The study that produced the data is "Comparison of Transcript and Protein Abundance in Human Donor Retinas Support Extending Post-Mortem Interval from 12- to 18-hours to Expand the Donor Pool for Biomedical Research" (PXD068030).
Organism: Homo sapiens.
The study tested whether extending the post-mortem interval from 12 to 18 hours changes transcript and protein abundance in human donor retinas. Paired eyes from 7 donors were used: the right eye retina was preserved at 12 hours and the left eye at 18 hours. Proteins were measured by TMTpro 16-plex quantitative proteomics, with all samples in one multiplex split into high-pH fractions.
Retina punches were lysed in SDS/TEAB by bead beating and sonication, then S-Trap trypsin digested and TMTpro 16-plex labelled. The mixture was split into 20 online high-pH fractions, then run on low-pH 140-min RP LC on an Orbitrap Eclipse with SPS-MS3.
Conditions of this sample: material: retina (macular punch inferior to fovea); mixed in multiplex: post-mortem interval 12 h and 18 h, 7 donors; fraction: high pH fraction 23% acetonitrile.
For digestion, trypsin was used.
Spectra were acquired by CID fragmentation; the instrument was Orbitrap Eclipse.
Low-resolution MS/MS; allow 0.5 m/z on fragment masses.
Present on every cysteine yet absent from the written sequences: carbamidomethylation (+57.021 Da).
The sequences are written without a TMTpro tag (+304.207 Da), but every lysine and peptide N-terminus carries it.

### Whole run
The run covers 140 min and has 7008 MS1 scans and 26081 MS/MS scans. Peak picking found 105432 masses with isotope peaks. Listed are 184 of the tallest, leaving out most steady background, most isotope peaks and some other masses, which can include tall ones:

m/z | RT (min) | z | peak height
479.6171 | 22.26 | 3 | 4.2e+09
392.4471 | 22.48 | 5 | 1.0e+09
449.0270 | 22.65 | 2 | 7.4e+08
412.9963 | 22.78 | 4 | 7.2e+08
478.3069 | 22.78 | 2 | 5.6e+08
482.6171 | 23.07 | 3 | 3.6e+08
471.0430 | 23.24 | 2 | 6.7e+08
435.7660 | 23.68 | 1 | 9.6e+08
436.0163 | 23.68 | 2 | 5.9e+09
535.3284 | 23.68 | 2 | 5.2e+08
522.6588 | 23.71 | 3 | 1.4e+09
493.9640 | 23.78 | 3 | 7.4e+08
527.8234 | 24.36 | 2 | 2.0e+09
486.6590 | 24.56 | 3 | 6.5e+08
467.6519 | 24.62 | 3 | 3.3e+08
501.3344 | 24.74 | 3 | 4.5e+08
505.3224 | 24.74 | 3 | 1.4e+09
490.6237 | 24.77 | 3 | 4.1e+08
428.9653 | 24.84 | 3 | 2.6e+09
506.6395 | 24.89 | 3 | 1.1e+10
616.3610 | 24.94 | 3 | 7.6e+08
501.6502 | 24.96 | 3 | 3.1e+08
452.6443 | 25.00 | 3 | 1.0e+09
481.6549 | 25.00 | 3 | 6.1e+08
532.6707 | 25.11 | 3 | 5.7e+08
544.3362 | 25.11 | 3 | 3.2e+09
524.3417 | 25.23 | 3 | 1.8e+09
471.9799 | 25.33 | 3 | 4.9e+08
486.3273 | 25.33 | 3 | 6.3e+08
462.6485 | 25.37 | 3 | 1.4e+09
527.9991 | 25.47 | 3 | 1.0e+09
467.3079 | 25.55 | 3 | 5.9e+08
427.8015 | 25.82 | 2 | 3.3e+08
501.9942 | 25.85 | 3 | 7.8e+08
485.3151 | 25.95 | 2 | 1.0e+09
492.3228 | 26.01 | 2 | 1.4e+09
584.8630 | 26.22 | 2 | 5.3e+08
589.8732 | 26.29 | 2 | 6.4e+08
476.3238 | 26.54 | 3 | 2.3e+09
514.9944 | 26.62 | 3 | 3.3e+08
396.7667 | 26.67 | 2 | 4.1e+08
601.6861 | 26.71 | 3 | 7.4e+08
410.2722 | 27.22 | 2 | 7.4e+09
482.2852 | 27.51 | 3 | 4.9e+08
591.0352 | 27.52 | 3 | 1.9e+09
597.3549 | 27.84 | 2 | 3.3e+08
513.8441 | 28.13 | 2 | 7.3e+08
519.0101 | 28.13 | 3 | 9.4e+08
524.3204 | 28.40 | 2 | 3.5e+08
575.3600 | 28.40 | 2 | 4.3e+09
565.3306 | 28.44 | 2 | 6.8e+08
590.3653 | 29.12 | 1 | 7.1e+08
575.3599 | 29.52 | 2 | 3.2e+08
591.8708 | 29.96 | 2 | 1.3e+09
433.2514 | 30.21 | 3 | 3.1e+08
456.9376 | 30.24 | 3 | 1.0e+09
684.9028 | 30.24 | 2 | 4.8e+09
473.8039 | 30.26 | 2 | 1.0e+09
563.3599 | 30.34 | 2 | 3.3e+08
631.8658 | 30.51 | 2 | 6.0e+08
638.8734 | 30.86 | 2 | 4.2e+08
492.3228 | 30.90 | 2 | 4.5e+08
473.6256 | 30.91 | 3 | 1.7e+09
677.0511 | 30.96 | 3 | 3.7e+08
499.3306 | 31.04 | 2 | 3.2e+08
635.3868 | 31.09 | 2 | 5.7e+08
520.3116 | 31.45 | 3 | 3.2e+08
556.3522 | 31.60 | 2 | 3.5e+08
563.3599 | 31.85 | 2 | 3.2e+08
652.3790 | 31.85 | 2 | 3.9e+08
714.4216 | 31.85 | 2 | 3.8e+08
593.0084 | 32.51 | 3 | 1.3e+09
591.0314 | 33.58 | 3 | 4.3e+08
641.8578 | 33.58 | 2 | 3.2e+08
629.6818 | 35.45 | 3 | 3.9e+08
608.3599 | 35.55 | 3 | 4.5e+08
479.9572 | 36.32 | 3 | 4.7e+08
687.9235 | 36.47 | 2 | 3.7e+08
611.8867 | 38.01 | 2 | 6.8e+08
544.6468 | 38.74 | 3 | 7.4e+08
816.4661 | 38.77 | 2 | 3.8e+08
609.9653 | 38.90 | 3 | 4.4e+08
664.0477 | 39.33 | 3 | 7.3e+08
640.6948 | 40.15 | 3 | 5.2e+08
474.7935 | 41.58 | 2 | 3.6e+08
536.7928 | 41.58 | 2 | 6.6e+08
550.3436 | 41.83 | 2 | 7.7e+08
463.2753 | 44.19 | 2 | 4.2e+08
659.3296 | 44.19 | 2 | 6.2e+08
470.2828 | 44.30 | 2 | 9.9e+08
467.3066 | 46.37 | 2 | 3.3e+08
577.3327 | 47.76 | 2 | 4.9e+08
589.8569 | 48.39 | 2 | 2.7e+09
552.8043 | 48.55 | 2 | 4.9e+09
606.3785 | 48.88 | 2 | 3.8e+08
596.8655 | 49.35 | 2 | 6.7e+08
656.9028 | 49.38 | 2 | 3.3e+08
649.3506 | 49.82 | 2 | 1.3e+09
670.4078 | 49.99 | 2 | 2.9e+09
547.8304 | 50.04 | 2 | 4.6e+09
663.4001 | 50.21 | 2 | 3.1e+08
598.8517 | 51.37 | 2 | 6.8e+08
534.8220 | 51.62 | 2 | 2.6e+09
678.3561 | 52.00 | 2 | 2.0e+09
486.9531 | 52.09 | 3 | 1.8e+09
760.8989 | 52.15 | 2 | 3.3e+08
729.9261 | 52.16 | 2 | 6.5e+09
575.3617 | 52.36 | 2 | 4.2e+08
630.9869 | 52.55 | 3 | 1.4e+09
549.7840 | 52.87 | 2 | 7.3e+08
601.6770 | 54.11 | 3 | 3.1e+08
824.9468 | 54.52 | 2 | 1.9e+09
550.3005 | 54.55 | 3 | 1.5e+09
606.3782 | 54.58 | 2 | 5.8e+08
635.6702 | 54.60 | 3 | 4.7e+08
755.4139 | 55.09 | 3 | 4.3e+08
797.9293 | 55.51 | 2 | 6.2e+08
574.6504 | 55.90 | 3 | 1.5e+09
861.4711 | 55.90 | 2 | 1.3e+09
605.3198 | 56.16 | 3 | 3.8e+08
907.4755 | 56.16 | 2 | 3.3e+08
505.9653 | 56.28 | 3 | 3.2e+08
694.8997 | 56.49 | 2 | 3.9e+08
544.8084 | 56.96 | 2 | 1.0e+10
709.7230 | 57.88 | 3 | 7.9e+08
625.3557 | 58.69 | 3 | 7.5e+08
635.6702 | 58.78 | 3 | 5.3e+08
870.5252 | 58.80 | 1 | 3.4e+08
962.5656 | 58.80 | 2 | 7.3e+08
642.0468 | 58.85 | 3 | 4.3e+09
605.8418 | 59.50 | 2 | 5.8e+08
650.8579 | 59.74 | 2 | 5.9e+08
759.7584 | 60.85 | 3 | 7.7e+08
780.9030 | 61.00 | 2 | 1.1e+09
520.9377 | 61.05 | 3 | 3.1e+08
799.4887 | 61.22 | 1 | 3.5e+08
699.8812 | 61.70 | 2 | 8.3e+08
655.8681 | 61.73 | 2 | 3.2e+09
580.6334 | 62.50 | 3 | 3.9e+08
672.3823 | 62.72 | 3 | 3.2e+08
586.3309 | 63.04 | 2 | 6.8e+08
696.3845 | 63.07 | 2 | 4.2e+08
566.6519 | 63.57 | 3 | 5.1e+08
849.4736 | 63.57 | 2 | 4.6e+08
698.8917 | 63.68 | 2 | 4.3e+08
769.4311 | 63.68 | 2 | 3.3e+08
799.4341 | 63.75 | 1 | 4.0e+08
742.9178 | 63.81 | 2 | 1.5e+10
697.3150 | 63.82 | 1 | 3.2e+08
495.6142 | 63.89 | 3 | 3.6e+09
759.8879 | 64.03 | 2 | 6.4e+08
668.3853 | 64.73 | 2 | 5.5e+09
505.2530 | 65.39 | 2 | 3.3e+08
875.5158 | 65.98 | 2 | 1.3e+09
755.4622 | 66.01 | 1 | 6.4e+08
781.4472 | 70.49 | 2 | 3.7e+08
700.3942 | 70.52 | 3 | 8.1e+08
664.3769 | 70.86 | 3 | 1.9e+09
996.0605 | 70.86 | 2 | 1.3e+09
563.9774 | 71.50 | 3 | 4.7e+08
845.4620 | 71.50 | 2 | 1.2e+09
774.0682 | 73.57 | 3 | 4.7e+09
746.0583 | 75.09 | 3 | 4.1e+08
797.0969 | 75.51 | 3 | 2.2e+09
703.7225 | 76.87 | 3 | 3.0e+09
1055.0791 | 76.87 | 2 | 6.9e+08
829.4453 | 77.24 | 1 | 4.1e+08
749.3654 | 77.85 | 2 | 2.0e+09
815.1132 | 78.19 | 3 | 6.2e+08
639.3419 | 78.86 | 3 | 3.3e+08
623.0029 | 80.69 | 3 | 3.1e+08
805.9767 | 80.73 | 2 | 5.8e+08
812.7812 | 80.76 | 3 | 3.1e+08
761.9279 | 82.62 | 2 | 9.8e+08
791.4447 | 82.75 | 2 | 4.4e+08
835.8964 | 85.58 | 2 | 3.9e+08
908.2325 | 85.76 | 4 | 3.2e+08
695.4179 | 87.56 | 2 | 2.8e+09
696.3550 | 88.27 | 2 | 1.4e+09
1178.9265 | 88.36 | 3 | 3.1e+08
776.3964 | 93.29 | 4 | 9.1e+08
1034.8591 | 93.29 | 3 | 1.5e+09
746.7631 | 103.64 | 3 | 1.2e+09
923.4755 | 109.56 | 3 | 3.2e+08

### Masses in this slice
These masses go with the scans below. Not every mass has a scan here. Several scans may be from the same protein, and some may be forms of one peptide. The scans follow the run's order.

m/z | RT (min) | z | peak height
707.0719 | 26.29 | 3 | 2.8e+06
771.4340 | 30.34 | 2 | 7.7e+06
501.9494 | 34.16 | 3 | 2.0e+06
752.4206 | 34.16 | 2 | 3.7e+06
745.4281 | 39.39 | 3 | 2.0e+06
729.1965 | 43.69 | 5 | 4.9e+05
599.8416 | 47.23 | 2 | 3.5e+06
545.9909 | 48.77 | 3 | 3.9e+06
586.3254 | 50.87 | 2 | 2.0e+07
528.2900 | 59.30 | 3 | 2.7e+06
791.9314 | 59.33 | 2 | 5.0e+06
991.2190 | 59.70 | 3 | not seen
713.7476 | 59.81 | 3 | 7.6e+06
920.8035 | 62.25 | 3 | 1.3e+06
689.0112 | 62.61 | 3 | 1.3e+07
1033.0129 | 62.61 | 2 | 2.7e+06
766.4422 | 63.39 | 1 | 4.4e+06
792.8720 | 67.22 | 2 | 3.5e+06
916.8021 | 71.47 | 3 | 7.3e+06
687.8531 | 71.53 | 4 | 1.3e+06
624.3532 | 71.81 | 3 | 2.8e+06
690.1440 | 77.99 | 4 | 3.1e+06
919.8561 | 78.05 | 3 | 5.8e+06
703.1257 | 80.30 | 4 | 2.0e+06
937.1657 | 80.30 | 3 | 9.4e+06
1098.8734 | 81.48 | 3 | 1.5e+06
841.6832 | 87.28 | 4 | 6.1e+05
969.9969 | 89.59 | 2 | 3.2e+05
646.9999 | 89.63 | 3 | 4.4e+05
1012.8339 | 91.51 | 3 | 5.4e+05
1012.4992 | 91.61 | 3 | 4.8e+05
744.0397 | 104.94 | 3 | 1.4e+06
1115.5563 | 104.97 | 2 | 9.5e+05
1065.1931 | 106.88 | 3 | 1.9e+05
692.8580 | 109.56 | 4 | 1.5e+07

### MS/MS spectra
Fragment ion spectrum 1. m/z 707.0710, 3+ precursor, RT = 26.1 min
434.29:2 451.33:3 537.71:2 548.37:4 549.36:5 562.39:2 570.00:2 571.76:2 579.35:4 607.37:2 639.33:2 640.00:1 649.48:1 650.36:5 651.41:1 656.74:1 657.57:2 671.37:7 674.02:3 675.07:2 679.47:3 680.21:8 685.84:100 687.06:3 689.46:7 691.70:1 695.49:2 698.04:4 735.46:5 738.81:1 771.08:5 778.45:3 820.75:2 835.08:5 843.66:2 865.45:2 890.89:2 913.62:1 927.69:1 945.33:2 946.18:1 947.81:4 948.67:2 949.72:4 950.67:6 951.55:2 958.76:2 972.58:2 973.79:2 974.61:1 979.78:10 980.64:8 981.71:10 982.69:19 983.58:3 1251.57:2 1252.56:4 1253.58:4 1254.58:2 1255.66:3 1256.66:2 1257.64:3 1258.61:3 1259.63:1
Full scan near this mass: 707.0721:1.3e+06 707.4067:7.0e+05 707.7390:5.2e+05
Annotated peaks: 451.33 y1, 571.76 b4(2+), 579.35 y2, 607.37 b5(2+), 650.36 y3, 651.41 y3 iso1, 671.37 b6(2+), 735.46 b7(2+), 771.08 b8(2+), 778.45 y4
Best candidate: EKM(ox)EAQQAQK
Confidence in the match: 90%

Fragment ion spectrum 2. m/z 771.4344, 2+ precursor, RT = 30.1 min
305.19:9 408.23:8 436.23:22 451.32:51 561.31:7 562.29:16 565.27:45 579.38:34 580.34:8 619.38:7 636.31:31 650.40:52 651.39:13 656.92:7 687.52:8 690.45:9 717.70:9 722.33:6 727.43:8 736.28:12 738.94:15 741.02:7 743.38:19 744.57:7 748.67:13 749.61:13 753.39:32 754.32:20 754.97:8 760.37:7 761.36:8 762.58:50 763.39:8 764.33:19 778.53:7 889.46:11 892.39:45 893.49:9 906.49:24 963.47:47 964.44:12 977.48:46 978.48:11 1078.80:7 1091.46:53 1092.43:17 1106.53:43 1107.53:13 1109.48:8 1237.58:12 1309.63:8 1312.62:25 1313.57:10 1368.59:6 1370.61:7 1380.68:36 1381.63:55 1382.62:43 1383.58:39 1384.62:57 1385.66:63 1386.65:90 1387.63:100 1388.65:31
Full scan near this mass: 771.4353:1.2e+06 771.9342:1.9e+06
Against scan 1, this peptide measures about 577.34 Da lighter. Recurring here: scan 1's y1, y2, y3 and y4.
Annotated peaks: 408.23 a1, 436.23 b1, 451.32 y1, 561.31 y2-H2O, 562.29 y2-NH3, 565.27 b2, 579.38 y2, 580.34 y2 iso1, 619.38 b3-NH3, 636.31 b3, 650.40 y3, 651.39 y3 iso1, 760.37 y4-H2O, 761.36 y4-NH3, 762.58 precursor-H2O(2+), 764.33 b4, 778.53 y4, 889.46 y5-NH3, 892.39 b5, 893.49 b5 iso1, 906.49 y5, 963.47 b6, 964.44 b6 iso1, 977.48 y6, 978.48 y6 iso1, 1091.46 b7, 1092.43 b7 iso1, 1106.53 y7, 1107.53 y7 iso1
Best candidate: MEAQQAQK
Confidence in the match: 99%

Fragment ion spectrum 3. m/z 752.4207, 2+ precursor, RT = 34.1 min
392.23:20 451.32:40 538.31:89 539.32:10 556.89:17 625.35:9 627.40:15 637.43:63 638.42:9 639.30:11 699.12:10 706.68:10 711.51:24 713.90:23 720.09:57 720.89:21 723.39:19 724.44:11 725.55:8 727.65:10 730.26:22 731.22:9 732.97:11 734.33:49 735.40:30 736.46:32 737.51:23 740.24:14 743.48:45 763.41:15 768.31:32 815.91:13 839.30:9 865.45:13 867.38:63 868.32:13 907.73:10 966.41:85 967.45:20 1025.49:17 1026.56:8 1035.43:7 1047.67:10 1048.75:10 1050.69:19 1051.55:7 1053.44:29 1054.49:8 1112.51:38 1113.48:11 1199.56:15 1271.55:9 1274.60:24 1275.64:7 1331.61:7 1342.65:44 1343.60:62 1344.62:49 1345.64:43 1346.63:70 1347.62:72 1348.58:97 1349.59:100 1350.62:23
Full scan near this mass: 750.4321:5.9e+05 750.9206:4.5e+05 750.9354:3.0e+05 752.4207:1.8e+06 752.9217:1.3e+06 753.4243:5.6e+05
Annotated peaks: 392.23 b1, 451.32 y1, 538.31 y2, 539.32 y2 iso1, 556.89 y7(2+), 637.43 y3, 638.42 y3 iso1, 639.30 b3, 736.46 y4, 743.48 precursor-H2O(2+), 768.31 b4, 865.45 y5, 867.38 b5, 868.32 b5 iso1, 966.41 b6, 967.45 b6 iso1, 1025.49 y6, 1026.56 y6 iso1, 1035.43 b7-H2O, 1053.44 b7, 1054.49 b7 iso1, 1112.51 y7, 1113.48 y7 iso1
Best candidate: SSCEVVSK
Confidence in the match: 99%

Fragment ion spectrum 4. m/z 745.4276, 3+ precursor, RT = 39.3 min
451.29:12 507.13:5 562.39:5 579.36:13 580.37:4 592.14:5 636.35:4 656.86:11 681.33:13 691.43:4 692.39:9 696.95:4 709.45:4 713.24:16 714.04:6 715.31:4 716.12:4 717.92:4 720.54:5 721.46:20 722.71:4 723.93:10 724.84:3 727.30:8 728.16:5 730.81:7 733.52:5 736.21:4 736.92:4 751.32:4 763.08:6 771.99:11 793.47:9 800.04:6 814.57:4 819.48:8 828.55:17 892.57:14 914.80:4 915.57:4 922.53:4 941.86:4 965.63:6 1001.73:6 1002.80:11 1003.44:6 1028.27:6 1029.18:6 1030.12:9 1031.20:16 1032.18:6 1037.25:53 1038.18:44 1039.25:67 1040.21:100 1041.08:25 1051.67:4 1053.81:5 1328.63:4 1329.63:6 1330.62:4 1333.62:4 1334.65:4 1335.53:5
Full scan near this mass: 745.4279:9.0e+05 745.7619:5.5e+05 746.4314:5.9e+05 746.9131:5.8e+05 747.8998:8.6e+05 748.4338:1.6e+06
Annotated peaks: 451.29 y1, 507.13 b2, 579.36 y2, 580.37 y2 iso1, 636.35 b3, 656.86 b6(2+), 692.39 y3, 721.46 b7(2+), 751.32 b4, 771.99 b8(2+), 793.47 y4, 800.04 y8(2+), 828.55 b9(2+), 892.57 b10(2+), 922.53 y5, 1051.67 y6
Best candidate: TTEDKEETIQK
Confidence in the match: 99%

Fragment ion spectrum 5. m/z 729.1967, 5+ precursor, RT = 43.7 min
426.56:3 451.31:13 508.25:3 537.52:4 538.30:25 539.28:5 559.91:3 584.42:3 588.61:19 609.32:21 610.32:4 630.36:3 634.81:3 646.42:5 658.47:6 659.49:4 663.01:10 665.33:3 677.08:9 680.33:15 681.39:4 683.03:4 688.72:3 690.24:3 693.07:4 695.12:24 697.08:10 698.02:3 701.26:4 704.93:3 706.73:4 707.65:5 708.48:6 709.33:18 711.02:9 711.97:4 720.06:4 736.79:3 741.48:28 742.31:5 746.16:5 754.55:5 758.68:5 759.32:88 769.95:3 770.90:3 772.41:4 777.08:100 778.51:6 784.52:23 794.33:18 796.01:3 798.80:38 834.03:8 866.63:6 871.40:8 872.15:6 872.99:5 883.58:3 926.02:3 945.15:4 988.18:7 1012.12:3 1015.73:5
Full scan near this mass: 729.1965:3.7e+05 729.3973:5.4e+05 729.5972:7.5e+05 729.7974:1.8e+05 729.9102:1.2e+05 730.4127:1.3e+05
Annotated peaks: 451.31 y1, 538.30 y2, 539.28 y2 iso1, 609.32 y3, 610.32 y3 iso1, 680.33 y4, 681.39 y4 iso1, 759.32 y18(3+), 784.52 b15(3+)
Best candidate: KDEGEGAAGAGDHKDPSLGAGEAASK
Confidence in the match: 98%

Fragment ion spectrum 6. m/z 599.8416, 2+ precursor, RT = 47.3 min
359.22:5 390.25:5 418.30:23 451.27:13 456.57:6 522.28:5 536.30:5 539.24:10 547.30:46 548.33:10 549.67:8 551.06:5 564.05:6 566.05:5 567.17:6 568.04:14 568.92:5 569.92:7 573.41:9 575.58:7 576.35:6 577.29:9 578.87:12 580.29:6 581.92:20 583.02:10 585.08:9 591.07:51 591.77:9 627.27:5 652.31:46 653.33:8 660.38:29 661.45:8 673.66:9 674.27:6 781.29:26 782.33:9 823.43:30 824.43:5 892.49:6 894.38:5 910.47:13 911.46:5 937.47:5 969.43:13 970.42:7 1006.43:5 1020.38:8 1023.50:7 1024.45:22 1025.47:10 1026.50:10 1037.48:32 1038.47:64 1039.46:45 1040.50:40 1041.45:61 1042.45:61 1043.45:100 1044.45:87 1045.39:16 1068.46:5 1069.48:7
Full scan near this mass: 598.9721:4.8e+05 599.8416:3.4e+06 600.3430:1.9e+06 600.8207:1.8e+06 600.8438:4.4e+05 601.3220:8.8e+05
Annotated peaks: 359.22 y3-NH3, 390.25 a1, 418.30 b1, 522.28 y4-NH3, 539.24 y4, 547.30 b2, 548.33 b2 iso1, 591.07 precursor-H2O(2+), 652.31 y5, 653.33 y5 iso1, 660.38 b3, 661.45 b3 iso1, 781.29 y6, 782.33 y6 iso1, 823.43 b4, 824.43 b4 iso1, 892.49 b5-H2O, 910.47 b5, 911.46 b5 iso1, 1006.43 b6-H2O, 1024.45 b6, 1025.47 b6 iso1
Best candidate: LELYSNR
Confidence in the match: 99%

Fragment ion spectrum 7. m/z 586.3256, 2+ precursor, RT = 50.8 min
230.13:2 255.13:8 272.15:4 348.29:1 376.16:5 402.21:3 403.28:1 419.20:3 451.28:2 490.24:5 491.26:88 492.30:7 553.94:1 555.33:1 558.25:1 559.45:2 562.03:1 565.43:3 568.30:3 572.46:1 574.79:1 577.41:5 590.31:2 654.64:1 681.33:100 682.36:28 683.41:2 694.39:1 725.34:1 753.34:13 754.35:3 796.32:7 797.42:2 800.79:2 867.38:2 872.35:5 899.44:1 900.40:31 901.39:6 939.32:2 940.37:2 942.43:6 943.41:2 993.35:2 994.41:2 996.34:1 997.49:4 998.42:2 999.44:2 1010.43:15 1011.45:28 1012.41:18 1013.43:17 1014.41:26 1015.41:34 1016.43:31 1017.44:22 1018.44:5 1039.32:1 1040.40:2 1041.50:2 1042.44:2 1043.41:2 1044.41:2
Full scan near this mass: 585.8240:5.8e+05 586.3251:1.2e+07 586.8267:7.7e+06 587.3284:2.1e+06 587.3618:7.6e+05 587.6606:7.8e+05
Annotated peaks: 255.13 y2-NH3, 272.15 y2, 376.16 b1, 402.21 y3-NH3, 419.20 y3, 491.26 b2, 492.30 b2 iso1, 577.41 precursor-H2O(2+), 590.31 b3, 681.33 y5, 682.36 y5 iso1, 753.34 b4, 754.35 b4 iso1, 796.32 y6, 797.42 y6 iso1, 872.35 a5, 900.40 b5, 901.39 b5 iso1, 997.49 b6, 998.42 b6 iso1
Best candidate: ADVYFPR
Confidence in the match: 99%

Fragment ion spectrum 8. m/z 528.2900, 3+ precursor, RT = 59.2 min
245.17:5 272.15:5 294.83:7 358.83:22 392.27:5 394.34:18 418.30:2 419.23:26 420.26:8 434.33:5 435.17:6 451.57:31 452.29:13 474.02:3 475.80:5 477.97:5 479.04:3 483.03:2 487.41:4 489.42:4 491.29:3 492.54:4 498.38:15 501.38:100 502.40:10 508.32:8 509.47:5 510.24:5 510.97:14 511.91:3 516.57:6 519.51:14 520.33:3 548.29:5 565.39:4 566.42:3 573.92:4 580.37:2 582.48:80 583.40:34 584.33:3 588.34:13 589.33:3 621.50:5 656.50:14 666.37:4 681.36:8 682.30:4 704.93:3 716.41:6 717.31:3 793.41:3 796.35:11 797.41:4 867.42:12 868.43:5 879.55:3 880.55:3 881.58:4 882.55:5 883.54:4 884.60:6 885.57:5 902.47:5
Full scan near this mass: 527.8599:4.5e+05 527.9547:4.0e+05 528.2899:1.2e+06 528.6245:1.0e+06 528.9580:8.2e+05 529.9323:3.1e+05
Relative to scan 7, this peptide measures about 411.21 Da heavier. The peaks in common include that scan's y2, y3, y5 and y6. Moved by the same mass: scan 7's b2 to 902.47 (b6 here).
Annotated peaks: 272.15 y2, 358.83 b4(2+), 392.27 b1, 394.34 b5(2+), 419.23 y3, 420.26 y3 iso1, 434.33 y7(2+), 451.57 b6(2+), 498.38 y8(2+), 501.38 b7(2+), 582.48 y4 or b8(2+), 588.34 b3, 589.33 b3 iso1, 656.50 b9(2+), 681.36 y5, 682.30 y5 iso1, 716.41 b4, 717.31 b4 iso1, 796.35 y6, 797.41 y6 iso1, 867.42 y7, 868.43 y7 iso1, 902.47 b6
Best candidate: SPVQADVYFPR
Confidence in the match: 99%

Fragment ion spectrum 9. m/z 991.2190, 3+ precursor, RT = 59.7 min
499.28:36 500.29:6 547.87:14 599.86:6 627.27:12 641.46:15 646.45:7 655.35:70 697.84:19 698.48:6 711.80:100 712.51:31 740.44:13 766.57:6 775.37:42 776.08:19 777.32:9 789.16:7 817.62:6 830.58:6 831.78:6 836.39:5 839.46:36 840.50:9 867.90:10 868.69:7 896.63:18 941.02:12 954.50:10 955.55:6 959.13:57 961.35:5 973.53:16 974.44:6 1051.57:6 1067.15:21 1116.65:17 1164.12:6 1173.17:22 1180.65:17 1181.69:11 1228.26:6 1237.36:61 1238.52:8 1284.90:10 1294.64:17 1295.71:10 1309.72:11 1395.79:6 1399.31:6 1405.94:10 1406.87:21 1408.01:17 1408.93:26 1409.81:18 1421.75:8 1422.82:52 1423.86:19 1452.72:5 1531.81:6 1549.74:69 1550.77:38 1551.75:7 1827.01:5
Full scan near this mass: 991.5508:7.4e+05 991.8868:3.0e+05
Annotated peaks: 499.28 y4, 500.29 y4 iso1, 547.87 b4(2+), 627.27 y5, 655.35 b6(2+), 698.48 y13(2+), 711.80 b7(2+), 740.44 y6, 766.57 y15-H2O(2+), 775.37 y15(2+), 789.16 b9(2+), 839.46 y7, 840.50 y7 iso1, 867.90 b11(2+), 896.63 b12(2+), 954.50 y8, 955.55 y8 iso1, 1067.15 b15(2+), 1116.65 b16(2+), 1164.12 b17-H2O(2+), 1173.17 b17(2+), 1180.65 y10, 1228.26 b18-H2O(2+), 1237.36 b18(2+), 1284.90 y21(2+), 1294.64 y12, 1295.71 y12 iso1, 1309.72 b6, 1395.79 y13, 1399.31 b21(2+), 1422.82 b7, 1423.86 b7 iso1, 1452.72 y14, 1531.81 y15-H2O, 1549.74 y15, 1550.77 y15 iso1
Best candidate: VKEESQLPGTGGPEDVLQPVQR
Confidence in the match: 99%

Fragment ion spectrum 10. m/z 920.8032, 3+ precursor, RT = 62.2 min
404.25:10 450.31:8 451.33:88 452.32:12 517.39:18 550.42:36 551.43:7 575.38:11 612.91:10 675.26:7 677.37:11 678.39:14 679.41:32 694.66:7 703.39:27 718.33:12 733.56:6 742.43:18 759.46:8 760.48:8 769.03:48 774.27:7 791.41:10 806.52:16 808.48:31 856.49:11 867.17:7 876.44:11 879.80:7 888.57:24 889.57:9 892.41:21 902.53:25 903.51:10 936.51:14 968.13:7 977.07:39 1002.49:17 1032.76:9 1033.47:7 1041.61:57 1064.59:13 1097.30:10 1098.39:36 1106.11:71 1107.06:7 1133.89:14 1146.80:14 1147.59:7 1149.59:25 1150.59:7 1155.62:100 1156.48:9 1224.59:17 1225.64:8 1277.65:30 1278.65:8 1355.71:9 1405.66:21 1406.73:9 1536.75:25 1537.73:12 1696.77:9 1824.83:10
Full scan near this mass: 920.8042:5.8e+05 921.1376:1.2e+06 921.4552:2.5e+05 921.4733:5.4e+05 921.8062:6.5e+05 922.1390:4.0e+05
Annotated peaks: 404.25 b1, 451.33 y1, 452.32 y1 iso1, 517.39 b2, 550.42 y2, 551.43 y2 iso1, 575.38 b7(2+), 612.91 y7(2+), 678.39 y8(2+), 679.41 y3, 703.39 b9(2+), 733.56 y9-H2O(2+), 742.43 y9(2+) or b4-NH3, 759.46 b4, 769.03 b10(2+), 791.41 y4-NH3, 806.52 y10(2+), 808.48 y4, 879.80 y11(2+), 888.57 b5, 889.57 b5 iso1, 936.51 y5, 968.13 b13-H2O(2+), 977.07 b13(2+), 1002.49 b6, 1032.76 b14-H2O(2+), 1041.61 b14(2+), 1064.59 y6, 1106.11 b15(2+), 1146.80 b16-H2O(2+), 1149.59 b7, 1150.59 b7 iso1, 1155.62 b16(2+), 1224.59 y7, 1225.64 y7 iso1, 1277.65 b8, 1278.65 b8 iso1, 1355.71 y8, 1405.66 b9, 1406.73 b9 iso1, 1536.75 b10, 1537.73 b10 iso1, 1696.77 b11, 1824.83 b12
Best candidate: VINQENFQQMCQQEEVK
Confidence in the match: 99%

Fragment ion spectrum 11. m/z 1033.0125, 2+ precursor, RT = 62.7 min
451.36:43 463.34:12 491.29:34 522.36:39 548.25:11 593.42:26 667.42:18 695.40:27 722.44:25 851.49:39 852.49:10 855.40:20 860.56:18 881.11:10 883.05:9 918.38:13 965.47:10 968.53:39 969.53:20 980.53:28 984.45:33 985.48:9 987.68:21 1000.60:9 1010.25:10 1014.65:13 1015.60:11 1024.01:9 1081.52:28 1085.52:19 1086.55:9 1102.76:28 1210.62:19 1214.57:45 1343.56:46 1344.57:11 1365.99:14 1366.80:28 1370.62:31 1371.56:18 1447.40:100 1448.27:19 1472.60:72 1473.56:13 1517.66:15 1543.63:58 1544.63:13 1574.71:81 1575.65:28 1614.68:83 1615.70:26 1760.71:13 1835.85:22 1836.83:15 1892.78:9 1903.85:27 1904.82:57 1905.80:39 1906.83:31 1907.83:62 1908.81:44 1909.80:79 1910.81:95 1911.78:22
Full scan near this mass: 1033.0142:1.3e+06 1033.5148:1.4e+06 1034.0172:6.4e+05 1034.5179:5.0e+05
Annotated peaks: 451.36 y1, 463.34 a1, 491.29 b1, 522.36 y2, 548.25 b2, 593.42 y3, 667.42 a3, 695.40 b3, 722.44 y4, 851.49 y5, 852.49 y5 iso1, 855.40 b4, 980.53 y6, 984.45 b5, 985.48 b5 iso1, 1024.01 precursor-H2O(2+), 1081.52 y7, 1085.52 b6, 1086.55 b6 iso1, 1210.62 y8, 1214.57 b7, 1343.56 b8, 1344.57 b8 iso1, 1370.62 y9, 1371.56 y9 iso1, 1472.60 b9, 1473.56 b9 iso1, 1517.66 y10, 1543.63 b10, 1544.63 b10 iso1, 1574.71 y11, 1575.65 y11 iso1, 1614.68 b11, 1615.70 b11 iso1
Best candidate: WGFCETEEEAAK
Confidence in the match: 99%

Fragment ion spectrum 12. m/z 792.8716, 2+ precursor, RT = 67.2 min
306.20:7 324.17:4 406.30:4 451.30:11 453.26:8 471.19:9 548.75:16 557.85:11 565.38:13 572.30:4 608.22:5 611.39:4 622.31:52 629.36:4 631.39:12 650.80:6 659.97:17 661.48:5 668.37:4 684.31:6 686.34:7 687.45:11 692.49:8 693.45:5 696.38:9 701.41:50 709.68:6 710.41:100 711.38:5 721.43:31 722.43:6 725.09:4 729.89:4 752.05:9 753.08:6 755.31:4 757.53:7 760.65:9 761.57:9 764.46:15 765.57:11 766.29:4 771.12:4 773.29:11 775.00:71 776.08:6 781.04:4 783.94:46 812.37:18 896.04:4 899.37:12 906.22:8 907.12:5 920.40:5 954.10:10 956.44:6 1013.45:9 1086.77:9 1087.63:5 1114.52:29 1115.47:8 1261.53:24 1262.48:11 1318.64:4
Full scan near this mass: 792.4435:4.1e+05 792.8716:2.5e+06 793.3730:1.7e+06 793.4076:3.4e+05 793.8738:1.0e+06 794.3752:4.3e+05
Annotated peaks: 324.17 y3, 406.30 b1, 453.26 y4-H2O, 471.19 y4, 572.30 y5, 611.39 y6-H2O, 629.36 y6, 668.37 y7-H2O, 684.31 b3, 686.34 y7, 755.31 y8-H2O, 773.29 y8, 783.94 precursor-H2O(2+), 812.37 b4, 899.37 b5, 956.44 b6, 1013.45 b7, 1114.52 b8, 1115.47 b8 iso1, 1261.53 b9, 1262.48 b9 iso1, 1318.64 b10
Best candidate: TM(ox)MQSGGTFGTF
Confidence in the match: 50%
Close rivals: TMM(ox)QSGGTFGTF (45%)

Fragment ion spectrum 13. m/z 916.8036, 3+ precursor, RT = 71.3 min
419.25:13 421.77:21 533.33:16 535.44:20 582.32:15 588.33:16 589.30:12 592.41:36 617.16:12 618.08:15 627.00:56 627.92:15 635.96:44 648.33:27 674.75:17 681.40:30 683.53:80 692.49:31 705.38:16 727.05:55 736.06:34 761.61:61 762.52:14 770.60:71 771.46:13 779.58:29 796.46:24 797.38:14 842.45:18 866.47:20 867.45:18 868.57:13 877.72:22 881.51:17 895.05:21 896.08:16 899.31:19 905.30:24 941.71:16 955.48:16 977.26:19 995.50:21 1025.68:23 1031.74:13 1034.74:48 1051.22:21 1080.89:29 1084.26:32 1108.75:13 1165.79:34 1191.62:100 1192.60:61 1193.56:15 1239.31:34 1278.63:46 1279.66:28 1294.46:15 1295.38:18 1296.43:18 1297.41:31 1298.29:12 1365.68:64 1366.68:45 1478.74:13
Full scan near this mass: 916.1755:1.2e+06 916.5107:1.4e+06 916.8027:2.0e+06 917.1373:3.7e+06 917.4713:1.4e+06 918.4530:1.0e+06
Against scan 8, the neutral mass is about 1165.54 Da heavier. Recurring here: that scan's y3, y5, y6 and y7. Shifted by that mass, divided by the ion's charge: that scan's b4(2+) to 941.71 (b15(2+) here), b5(2+) to 977.26 (b16(2+) here), b6(2+) to 1034.74 (b17(2+) here), b7(2+) to 1084.26 (b18(2+) here), b9(2+) to 1239.31 (b20(2+) here).
Annotated peaks: 419.25 y3, 421.77 b5(2+), 533.33 b2, 535.44 b7(2+), 582.32 y4, 592.41 b8(2+), 635.96 b9(2+), 648.33 b3, 681.40 y5, 683.53 y12(2+), 692.49 b10(2+), 705.38 b4, 727.05 b11-H2O(2+), 736.06 b11(2+), 770.60 b12-H2O(2+), 779.58 b12(2+), 796.46 y6, 797.38 y6 iso1, 842.45 b5, 867.45 y7, 877.72 b14(2+), 941.71 b15(2+), 955.48 b6, 977.26 b16(2+), 995.50 y8, 1025.68 b17-H2O(2+), 1034.74 b17(2+), 1051.22 y19(2+), 1084.26 b18(2+), 1108.75 y20(2+), 1165.79 b19(2+), 1191.62 y10, 1192.60 y10 iso1, 1239.31 b20(2+), 1278.63 y11, 1279.66 y11 iso1, 1365.68 y12, 1366.68 y12 iso1, 1478.74 y13
Best candidate: LDDGHLNNSLSSPVQADVYFPR
Confidence in the match: 99%

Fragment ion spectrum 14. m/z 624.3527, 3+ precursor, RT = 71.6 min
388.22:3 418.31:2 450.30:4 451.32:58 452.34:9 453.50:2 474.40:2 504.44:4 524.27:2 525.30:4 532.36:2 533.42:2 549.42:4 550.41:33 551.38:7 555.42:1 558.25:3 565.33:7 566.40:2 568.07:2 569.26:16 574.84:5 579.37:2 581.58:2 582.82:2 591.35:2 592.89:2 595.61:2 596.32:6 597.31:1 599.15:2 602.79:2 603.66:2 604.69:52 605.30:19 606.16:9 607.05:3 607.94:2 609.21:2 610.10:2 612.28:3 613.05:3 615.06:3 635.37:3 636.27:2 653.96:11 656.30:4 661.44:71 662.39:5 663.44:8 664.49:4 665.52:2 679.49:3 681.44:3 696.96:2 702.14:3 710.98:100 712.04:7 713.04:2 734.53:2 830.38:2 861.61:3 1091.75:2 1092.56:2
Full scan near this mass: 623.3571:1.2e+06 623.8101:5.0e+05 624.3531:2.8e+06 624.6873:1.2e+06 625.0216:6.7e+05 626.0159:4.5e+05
Annotated peaks: 451.32 y1, 452.34 y1 iso1, 504.44 b6(2+), 532.36 y2-H2O, 550.41 y2, 551.38 y2 iso1, 565.33 b2, 566.40 b2 iso1, 569.26 b7(2+), 604.69 b8(2+), 653.96 y9(2+), 661.44 b9(2+), 710.98 b10(2+)
Best candidate: EMETLVEANVK
Confidence in the match: 25%
Close rivals: EMETLVEAVNK (15%); other (60%)

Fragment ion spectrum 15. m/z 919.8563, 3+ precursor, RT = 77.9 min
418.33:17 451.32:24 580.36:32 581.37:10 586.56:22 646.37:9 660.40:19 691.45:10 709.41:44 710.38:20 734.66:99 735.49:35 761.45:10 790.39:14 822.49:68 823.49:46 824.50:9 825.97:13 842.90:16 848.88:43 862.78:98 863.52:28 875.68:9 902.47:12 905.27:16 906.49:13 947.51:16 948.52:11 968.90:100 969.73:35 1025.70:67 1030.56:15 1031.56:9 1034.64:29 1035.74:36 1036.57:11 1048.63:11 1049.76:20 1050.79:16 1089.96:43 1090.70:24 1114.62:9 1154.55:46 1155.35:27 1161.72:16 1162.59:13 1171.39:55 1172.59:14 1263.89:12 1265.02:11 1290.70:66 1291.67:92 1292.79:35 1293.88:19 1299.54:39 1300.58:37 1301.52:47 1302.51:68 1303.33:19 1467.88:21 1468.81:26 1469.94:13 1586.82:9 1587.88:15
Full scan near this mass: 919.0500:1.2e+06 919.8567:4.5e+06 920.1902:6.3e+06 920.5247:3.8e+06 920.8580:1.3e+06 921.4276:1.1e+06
Annotated peaks: 418.33 b1, 451.32 y1, 580.36 y2, 581.37 y2 iso1, 586.56 y7(2+), 660.40 b3, 691.45 y3-H2O, 709.41 y3, 710.38 y3 iso1, 734.66 y11(2+), 761.45 b4, 822.49 y4, 823.49 y4 iso1, 862.78 b14(2+), 947.51 b6, 948.52 b6 iso1, 968.90 b16(2+), 1030.56 b7-H2O, 1031.56 b7-H2O iso1, 1034.64 y6, 1048.63 b7, 1049.76 y17(2+), 1089.96 b18(2+), 1154.55 b19(2+), 1161.72 b8 or y19-H2O(2+), 1290.70 b9, 1467.88 y11, 1586.82 b13
Best candidate: ILETGETLEPAGAHLVLEEK
Confidence in the match: 99%

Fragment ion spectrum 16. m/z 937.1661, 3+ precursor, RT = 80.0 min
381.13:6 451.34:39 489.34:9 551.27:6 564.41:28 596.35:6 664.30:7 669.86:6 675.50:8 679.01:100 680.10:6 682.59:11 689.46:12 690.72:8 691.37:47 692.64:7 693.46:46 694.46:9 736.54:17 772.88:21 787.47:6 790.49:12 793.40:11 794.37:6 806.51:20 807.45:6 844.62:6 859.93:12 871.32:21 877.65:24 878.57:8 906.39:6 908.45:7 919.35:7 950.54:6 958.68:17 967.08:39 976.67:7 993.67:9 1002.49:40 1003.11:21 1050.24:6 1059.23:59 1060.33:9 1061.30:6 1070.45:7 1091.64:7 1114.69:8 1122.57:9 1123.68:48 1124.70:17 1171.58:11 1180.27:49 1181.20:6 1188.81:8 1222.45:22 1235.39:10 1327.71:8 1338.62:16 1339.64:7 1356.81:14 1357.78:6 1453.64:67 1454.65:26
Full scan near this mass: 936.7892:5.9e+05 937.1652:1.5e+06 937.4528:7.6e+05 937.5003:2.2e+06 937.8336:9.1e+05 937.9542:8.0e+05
Annotated peaks: 451.34 y1, 489.34 b2, 564.41 y2, 675.50 y3-H2O, 679.01 y10(2+), 689.46 b4, 693.46 y3, 694.46 y3 iso1, 736.54 y11(2+), 790.49 b5, 806.51 y4, 807.45 y4 iso1, 844.62 y13(2+), 859.93 b14(2+), 877.65 y5, 878.57 y5 iso1, 908.45 b15-H2O(2+), 950.54 b6, 958.68 y6-H2O, 967.08 b16(2+), 976.67 y6, 993.67 b17-H2O(2+), 1002.49 b17(2+), 1050.24 b18-H2O(2+), 1059.23 b18(2+), 1091.64 y7, 1114.69 b19-H2O(2+), 1122.57 b8, 1123.68 b19(2+), 1171.58 b20-H2O(2+) or b20-NH3(2+), 1180.27 b20(2+), 1338.62 b10, 1339.64 b10 iso1, 1356.81 y10, 1357.78 y10 iso1, 1453.64 b11, 1454.65 b11 iso1
Best candidate: AISLTCGDSEDPPADVAIELK
Confidence in the match: 99%

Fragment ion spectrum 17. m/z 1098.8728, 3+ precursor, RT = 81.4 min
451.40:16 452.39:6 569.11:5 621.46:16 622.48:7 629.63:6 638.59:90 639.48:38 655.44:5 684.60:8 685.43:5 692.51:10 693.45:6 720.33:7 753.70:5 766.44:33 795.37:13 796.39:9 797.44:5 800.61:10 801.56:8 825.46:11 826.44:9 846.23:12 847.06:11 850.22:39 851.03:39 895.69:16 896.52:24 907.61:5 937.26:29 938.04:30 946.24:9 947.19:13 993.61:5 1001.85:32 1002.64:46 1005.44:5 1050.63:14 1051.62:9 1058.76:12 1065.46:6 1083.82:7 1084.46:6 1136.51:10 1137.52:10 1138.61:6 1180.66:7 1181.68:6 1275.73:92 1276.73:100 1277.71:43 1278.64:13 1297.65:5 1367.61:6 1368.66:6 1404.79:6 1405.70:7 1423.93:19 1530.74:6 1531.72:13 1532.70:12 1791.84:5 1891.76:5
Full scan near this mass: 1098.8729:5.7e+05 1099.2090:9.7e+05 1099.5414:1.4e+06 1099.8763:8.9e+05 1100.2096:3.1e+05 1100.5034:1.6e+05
Annotated peaks: 451.40 y1, 452.39 y1 iso1, 621.46 y3, 622.48 y3 iso1, 638.59 y11(2+), 692.51 y4, 693.45 y4 iso1, 753.70 y13(2+), 795.37 b4, 796.39 b4 iso1, 895.69 b12(2+), 946.24 b13(2+), 993.61 y7, 1005.44 b6, 1050.63 y8, 1051.62 y8 iso1, 1058.76 b15(2+), 1136.51 b7 or y19-H2O(2+), 1275.73 y11, 1367.61 b9, 1368.66 b9 iso1, 1404.79 y12, 1530.74 b10
Best candidate: MTEEPLMCAYCVTEPGAGSDVAGIK
Confidence in the match: 99%

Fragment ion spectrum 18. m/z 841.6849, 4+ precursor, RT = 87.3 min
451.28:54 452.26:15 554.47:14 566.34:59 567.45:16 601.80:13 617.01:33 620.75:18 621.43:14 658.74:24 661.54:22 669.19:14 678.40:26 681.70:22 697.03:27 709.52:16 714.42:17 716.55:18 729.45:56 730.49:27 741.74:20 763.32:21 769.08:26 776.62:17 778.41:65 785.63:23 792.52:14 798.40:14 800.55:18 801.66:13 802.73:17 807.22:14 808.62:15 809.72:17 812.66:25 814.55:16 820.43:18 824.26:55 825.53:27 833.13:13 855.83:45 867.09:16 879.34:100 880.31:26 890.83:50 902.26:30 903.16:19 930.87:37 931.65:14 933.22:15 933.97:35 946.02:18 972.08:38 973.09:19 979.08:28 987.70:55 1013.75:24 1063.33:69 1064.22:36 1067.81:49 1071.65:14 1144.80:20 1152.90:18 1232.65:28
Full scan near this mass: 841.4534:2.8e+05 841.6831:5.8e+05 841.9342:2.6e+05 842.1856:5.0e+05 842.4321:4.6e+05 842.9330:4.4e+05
Annotated peaks: 451.28 y1, 452.26 y1 iso1, 566.34 y2, 567.45 y2 iso1, 729.45 y3, 730.49 y3 iso1, 776.62 b5, 800.55 y4, 833.13 b10(2+), 890.83 b11(2+), 1013.75 b13(2+), 1063.33 b14(2+), 1144.80 b15(2+), 1232.65 b9
Best candidate: SAALEEVLDKDDMVYM(ox)EAYDK
Confidence in the match: 90%
Close rivals: SAALEEVLDKDDM(ox)VYMEAYDK (5%)

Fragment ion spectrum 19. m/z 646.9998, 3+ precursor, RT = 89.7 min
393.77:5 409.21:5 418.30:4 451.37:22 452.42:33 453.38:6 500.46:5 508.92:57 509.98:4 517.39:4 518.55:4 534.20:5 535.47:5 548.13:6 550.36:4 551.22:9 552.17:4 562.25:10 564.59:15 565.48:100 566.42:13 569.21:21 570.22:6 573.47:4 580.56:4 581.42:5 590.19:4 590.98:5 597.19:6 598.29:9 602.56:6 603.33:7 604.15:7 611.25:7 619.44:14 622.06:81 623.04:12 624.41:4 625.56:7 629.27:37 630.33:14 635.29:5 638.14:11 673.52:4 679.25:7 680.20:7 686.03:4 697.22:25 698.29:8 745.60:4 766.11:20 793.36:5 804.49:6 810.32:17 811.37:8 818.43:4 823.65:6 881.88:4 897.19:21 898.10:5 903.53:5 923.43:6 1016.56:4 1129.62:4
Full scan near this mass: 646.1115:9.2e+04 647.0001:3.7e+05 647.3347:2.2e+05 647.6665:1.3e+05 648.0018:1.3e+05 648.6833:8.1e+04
Annotated peaks: 409.21 y3, 452.42 b6(2+), 508.92 b7(2+), 551.22 y4-H2O, 565.48 b8(2+), 569.21 y4, 570.22 y4 iso1, 622.06 b9(2+), 679.25 y5-H2O, 697.22 y5, 698.29 y5 iso1, 766.11 b11(2+), 804.49 b5, 810.32 y6, 811.37 y6 iso1, 897.19 b13(2+), 903.53 b6, 923.43 y7, 1016.56 b7, 1129.62 b8
Best candidate: SDPSIVLLLQCDM(ox)Q
Confidence in the match: 90%

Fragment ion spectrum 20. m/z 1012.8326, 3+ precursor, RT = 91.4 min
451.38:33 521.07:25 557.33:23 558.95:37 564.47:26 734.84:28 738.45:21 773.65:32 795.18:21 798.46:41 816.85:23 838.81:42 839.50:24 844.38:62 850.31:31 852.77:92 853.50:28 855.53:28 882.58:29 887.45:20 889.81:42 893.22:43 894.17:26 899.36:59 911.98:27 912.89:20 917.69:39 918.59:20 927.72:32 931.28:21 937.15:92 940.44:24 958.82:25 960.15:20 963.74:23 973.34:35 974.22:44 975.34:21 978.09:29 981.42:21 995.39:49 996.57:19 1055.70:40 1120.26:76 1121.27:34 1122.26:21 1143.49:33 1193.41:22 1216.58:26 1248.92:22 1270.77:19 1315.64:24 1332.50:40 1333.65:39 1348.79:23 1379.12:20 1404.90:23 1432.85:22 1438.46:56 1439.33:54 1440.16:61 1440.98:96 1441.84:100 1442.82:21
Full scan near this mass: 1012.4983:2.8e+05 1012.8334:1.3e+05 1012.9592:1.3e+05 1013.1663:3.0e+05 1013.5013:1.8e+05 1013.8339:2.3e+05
Annotated peaks: 558.95 b7(2+), 738.45 b10(2+), 795.18 b11(2+), 798.46 y6, 852.77 b12(2+), 887.45 b5-NH3 or y21(3+), 973.34 b14(2+), 1193.41 b17(2+), 1315.64 y10-NH3, 1332.50 y10, 1333.65 y10 iso1
Best candidate: ALCVRPDVMELDELYEFPEYSR picked at isotope +1
Confidence in the match: 55%
Close rivals: other (45%)

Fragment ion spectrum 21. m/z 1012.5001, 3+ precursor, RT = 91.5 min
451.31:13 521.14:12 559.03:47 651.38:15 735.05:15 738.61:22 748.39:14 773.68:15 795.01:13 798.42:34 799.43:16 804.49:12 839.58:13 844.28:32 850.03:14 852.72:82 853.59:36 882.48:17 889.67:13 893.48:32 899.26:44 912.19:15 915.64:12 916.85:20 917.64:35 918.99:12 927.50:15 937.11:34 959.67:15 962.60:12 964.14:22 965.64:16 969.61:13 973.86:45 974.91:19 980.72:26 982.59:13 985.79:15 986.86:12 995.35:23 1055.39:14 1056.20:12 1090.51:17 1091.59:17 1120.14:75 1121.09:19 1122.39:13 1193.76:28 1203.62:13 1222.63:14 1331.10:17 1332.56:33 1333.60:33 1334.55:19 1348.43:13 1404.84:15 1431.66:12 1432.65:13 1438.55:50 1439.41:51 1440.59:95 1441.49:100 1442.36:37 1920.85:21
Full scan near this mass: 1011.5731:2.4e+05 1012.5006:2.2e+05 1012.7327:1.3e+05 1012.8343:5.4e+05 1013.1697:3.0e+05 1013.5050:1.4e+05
Annotated peaks: 559.03 b7(2+), 651.38 y5, 738.61 b10(2+), 748.39 b4, 795.01 b11(2+), 798.42 y6, 799.43 y6 iso1, 850.03 y20(3+), 852.72 b12(2+), 916.85 b13(2+), 927.50 y7, 973.86 b14(2+), 1055.39 b15(2+), 1090.51 y8, 1203.62 y9, 1331.10 y21(2+), 1332.56 y10, 1333.60 y10 iso1, 1431.66 b21(2+)
Best candidate: ALCVRPDVMELDELYEFPEYSR
Confidence in the match: 99%

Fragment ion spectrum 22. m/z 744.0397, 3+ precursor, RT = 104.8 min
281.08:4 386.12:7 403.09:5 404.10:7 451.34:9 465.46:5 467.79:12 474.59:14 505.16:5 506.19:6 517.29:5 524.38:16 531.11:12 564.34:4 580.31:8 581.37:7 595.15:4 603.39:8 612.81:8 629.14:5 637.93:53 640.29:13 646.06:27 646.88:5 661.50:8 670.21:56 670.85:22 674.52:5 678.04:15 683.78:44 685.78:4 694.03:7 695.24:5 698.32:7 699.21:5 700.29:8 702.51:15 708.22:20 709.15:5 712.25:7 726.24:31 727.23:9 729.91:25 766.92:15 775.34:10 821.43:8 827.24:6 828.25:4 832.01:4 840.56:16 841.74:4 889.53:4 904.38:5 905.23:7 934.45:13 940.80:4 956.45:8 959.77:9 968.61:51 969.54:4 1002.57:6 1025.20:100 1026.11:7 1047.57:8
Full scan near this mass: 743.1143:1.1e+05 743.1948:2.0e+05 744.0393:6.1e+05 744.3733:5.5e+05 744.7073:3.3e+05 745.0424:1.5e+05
Annotated peaks: 467.79 b6(2+), 524.38 b7(2+), 580.31 b2, 637.93 b9(2+), 698.32 y5, 702.51 b10(2+), 766.92 b11(2+), 821.43 b5, 840.56 b12(2+), 934.45 b6, 956.45 y7, 959.77 b14-H2O(2+), 968.61 b14(2+), 1025.20 b15(2+), 1047.57 b7
Best candidate: DCPSGILNLEEFQQLY
Confidence in the match: 90%

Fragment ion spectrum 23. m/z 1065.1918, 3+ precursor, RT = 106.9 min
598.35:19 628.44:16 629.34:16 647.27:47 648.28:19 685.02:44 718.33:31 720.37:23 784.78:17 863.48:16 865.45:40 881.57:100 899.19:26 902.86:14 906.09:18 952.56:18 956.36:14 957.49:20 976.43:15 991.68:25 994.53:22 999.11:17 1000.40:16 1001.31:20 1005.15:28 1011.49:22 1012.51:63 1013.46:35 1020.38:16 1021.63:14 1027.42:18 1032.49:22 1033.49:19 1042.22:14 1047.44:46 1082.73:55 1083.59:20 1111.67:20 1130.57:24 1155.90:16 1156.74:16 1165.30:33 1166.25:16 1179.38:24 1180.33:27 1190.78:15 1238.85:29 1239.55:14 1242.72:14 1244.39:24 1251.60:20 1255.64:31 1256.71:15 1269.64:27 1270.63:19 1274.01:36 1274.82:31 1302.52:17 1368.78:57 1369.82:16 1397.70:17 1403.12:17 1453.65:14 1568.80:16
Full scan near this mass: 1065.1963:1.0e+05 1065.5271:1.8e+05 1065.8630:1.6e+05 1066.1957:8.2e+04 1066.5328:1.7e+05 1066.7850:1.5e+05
Annotated peaks: 647.27 y6, 648.28 y6 iso1, 685.02 b11(2+), 718.33 y7, 865.45 y8, 899.19 b15(2+), 991.68 b17(2+), 994.53 y9-H2O, 1012.51 y9, 1013.46 y9 iso1, 1027.42 b8, 1042.22 b18(2+), 1082.73 b19-H2O(2+), 1111.67 y10, 1165.30 b20(2+), 1238.85 b21(2+), 1251.60 y12-H2O, 1255.64 b10, 1256.71 b10 iso1, 1269.64 y12, 1270.63 y12 iso1, 1274.01 b22(2+), 1368.78 b11, 1369.82 b11 iso1, 1397.70 y13, 1568.80 b13
Best candidate: TGGSGEAYDIIAEDIQGTVFFAGEATNR
Confidence in the match: 90%

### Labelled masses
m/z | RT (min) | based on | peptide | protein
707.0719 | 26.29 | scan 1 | EKM(ox)EAQQAQK | AKAP12
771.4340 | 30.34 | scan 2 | MEAQQAQK | AKAP12
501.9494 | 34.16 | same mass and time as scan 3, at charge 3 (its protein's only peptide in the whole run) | SSCEVVSK | HACE1 (rests on one peptide)
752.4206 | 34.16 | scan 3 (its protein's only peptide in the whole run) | SSCEVVSK | HACE1 (rests on one peptide)
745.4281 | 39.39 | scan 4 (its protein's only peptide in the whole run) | TTEDKEETIQK | POLR3GL (rests on one peptide)
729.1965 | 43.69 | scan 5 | KDEGEGAAGAGDHKDPSLGAGEAASK | AKAP12
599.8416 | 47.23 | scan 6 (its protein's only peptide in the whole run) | LELYSNR | TM9SF4 (rests on one peptide)
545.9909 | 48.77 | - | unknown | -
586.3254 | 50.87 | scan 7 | ADVYFPR | LGALSL
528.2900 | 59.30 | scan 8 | SPVQADVYFPR | LGALSL
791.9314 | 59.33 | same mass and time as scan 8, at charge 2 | SPVQADVYFPR | LGALSL
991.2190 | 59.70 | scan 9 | VKEESQLPGTGGPEDVLQPVQR | AKAP12
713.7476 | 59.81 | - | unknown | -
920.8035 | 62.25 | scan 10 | VINQENFQQMCQQEEVK | XPO4
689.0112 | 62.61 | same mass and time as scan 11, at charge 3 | WGFCETEEEAAK | SEL1L
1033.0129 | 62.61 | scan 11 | WGFCETEEEAAK | SEL1L
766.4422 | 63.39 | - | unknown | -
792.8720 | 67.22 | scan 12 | TM(ox)MQSGGTFGTF (site uncertain) | ROMO1
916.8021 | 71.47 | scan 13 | LDDGHLNNSLSSPVQADVYFPR | LGALSL
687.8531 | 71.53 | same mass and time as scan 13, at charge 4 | LDDGHLNNSLSSPVQADVYFPR | LGALSL
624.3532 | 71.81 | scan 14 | EMETLVEANVK (only a guess) | -
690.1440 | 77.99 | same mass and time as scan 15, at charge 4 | ILETGETLEPAGAHLVLEEK | AKAP12
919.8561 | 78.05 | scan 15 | ILETGETLEPAGAHLVLEEK | AKAP12
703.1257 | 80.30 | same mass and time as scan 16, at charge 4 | AISLTCGDSEDPPADVAIELK | LGALSL
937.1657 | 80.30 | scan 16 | AISLTCGDSEDPPADVAIELK | LGALSL
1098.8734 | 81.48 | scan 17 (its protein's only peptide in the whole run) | MTEEPLMCAYCVTEPGAGSDVAGIK | ACADM (rests on one peptide)
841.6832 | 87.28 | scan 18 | SAALEEVLDKDDMVYM(ox)EAYDK (site uncertain) | XPO4
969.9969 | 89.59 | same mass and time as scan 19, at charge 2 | SDPSIVLLLQCDM(ox)Q | HPCAL4
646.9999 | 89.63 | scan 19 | SDPSIVLLLQCDM(ox)Q | HPCAL4
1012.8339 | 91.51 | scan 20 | ALCVRPDVMELDELYEFPEYSR picked at isotope +1 (uncertain) | KDM1B, if the peptide is right
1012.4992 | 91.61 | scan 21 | ALCVRPDVMELDELYEFPEYSR | KDM1B
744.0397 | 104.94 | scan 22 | DCPSGILNLEEFQQLY | HPCAL4
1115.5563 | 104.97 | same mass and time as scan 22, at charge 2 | DCPSGILNLEEFQQLY | HPCAL4
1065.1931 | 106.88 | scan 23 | TGGSGEAYDIIAEDIQGTVFFAGEATNR | KDM1B
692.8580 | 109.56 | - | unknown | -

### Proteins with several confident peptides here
- Scans 1, 2, 5, 9 and 15: 5 peptides of A-kinase anchor protein 12 (AKAP12, Q02952). These scans cover residues 203-228, 858-867, 1050-1071 and 1437-1456 of its 1782 residues.
- Scans 7, 8, 13 and 16: 4 peptides of Galectin-related protein (LGALSL, Q3ZCW2). These scans cover residues 14-35 and 68-88 of its 172 residues.
- Scans 10 and 18: 2 peptides of Exportin-4 (XPO4, Q9C0E2). These scans cover residues 385-405 and 786-802 of its 1151 residues.
- Scans 19 and 22: 2 peptides of Hippocalcin-like protein 4 (HPCAL4, Q9UM19). These scans cover residues 37-52 and 177-190 of its 191 residues.
- Scans 21 and 23: 2 peptides of Lysine-specific histone demethylase 2 (KDM1B, Q8NB78). These scans cover residues 281-302 and 772-799 of its 822 residues. Scan 20 may belong here too.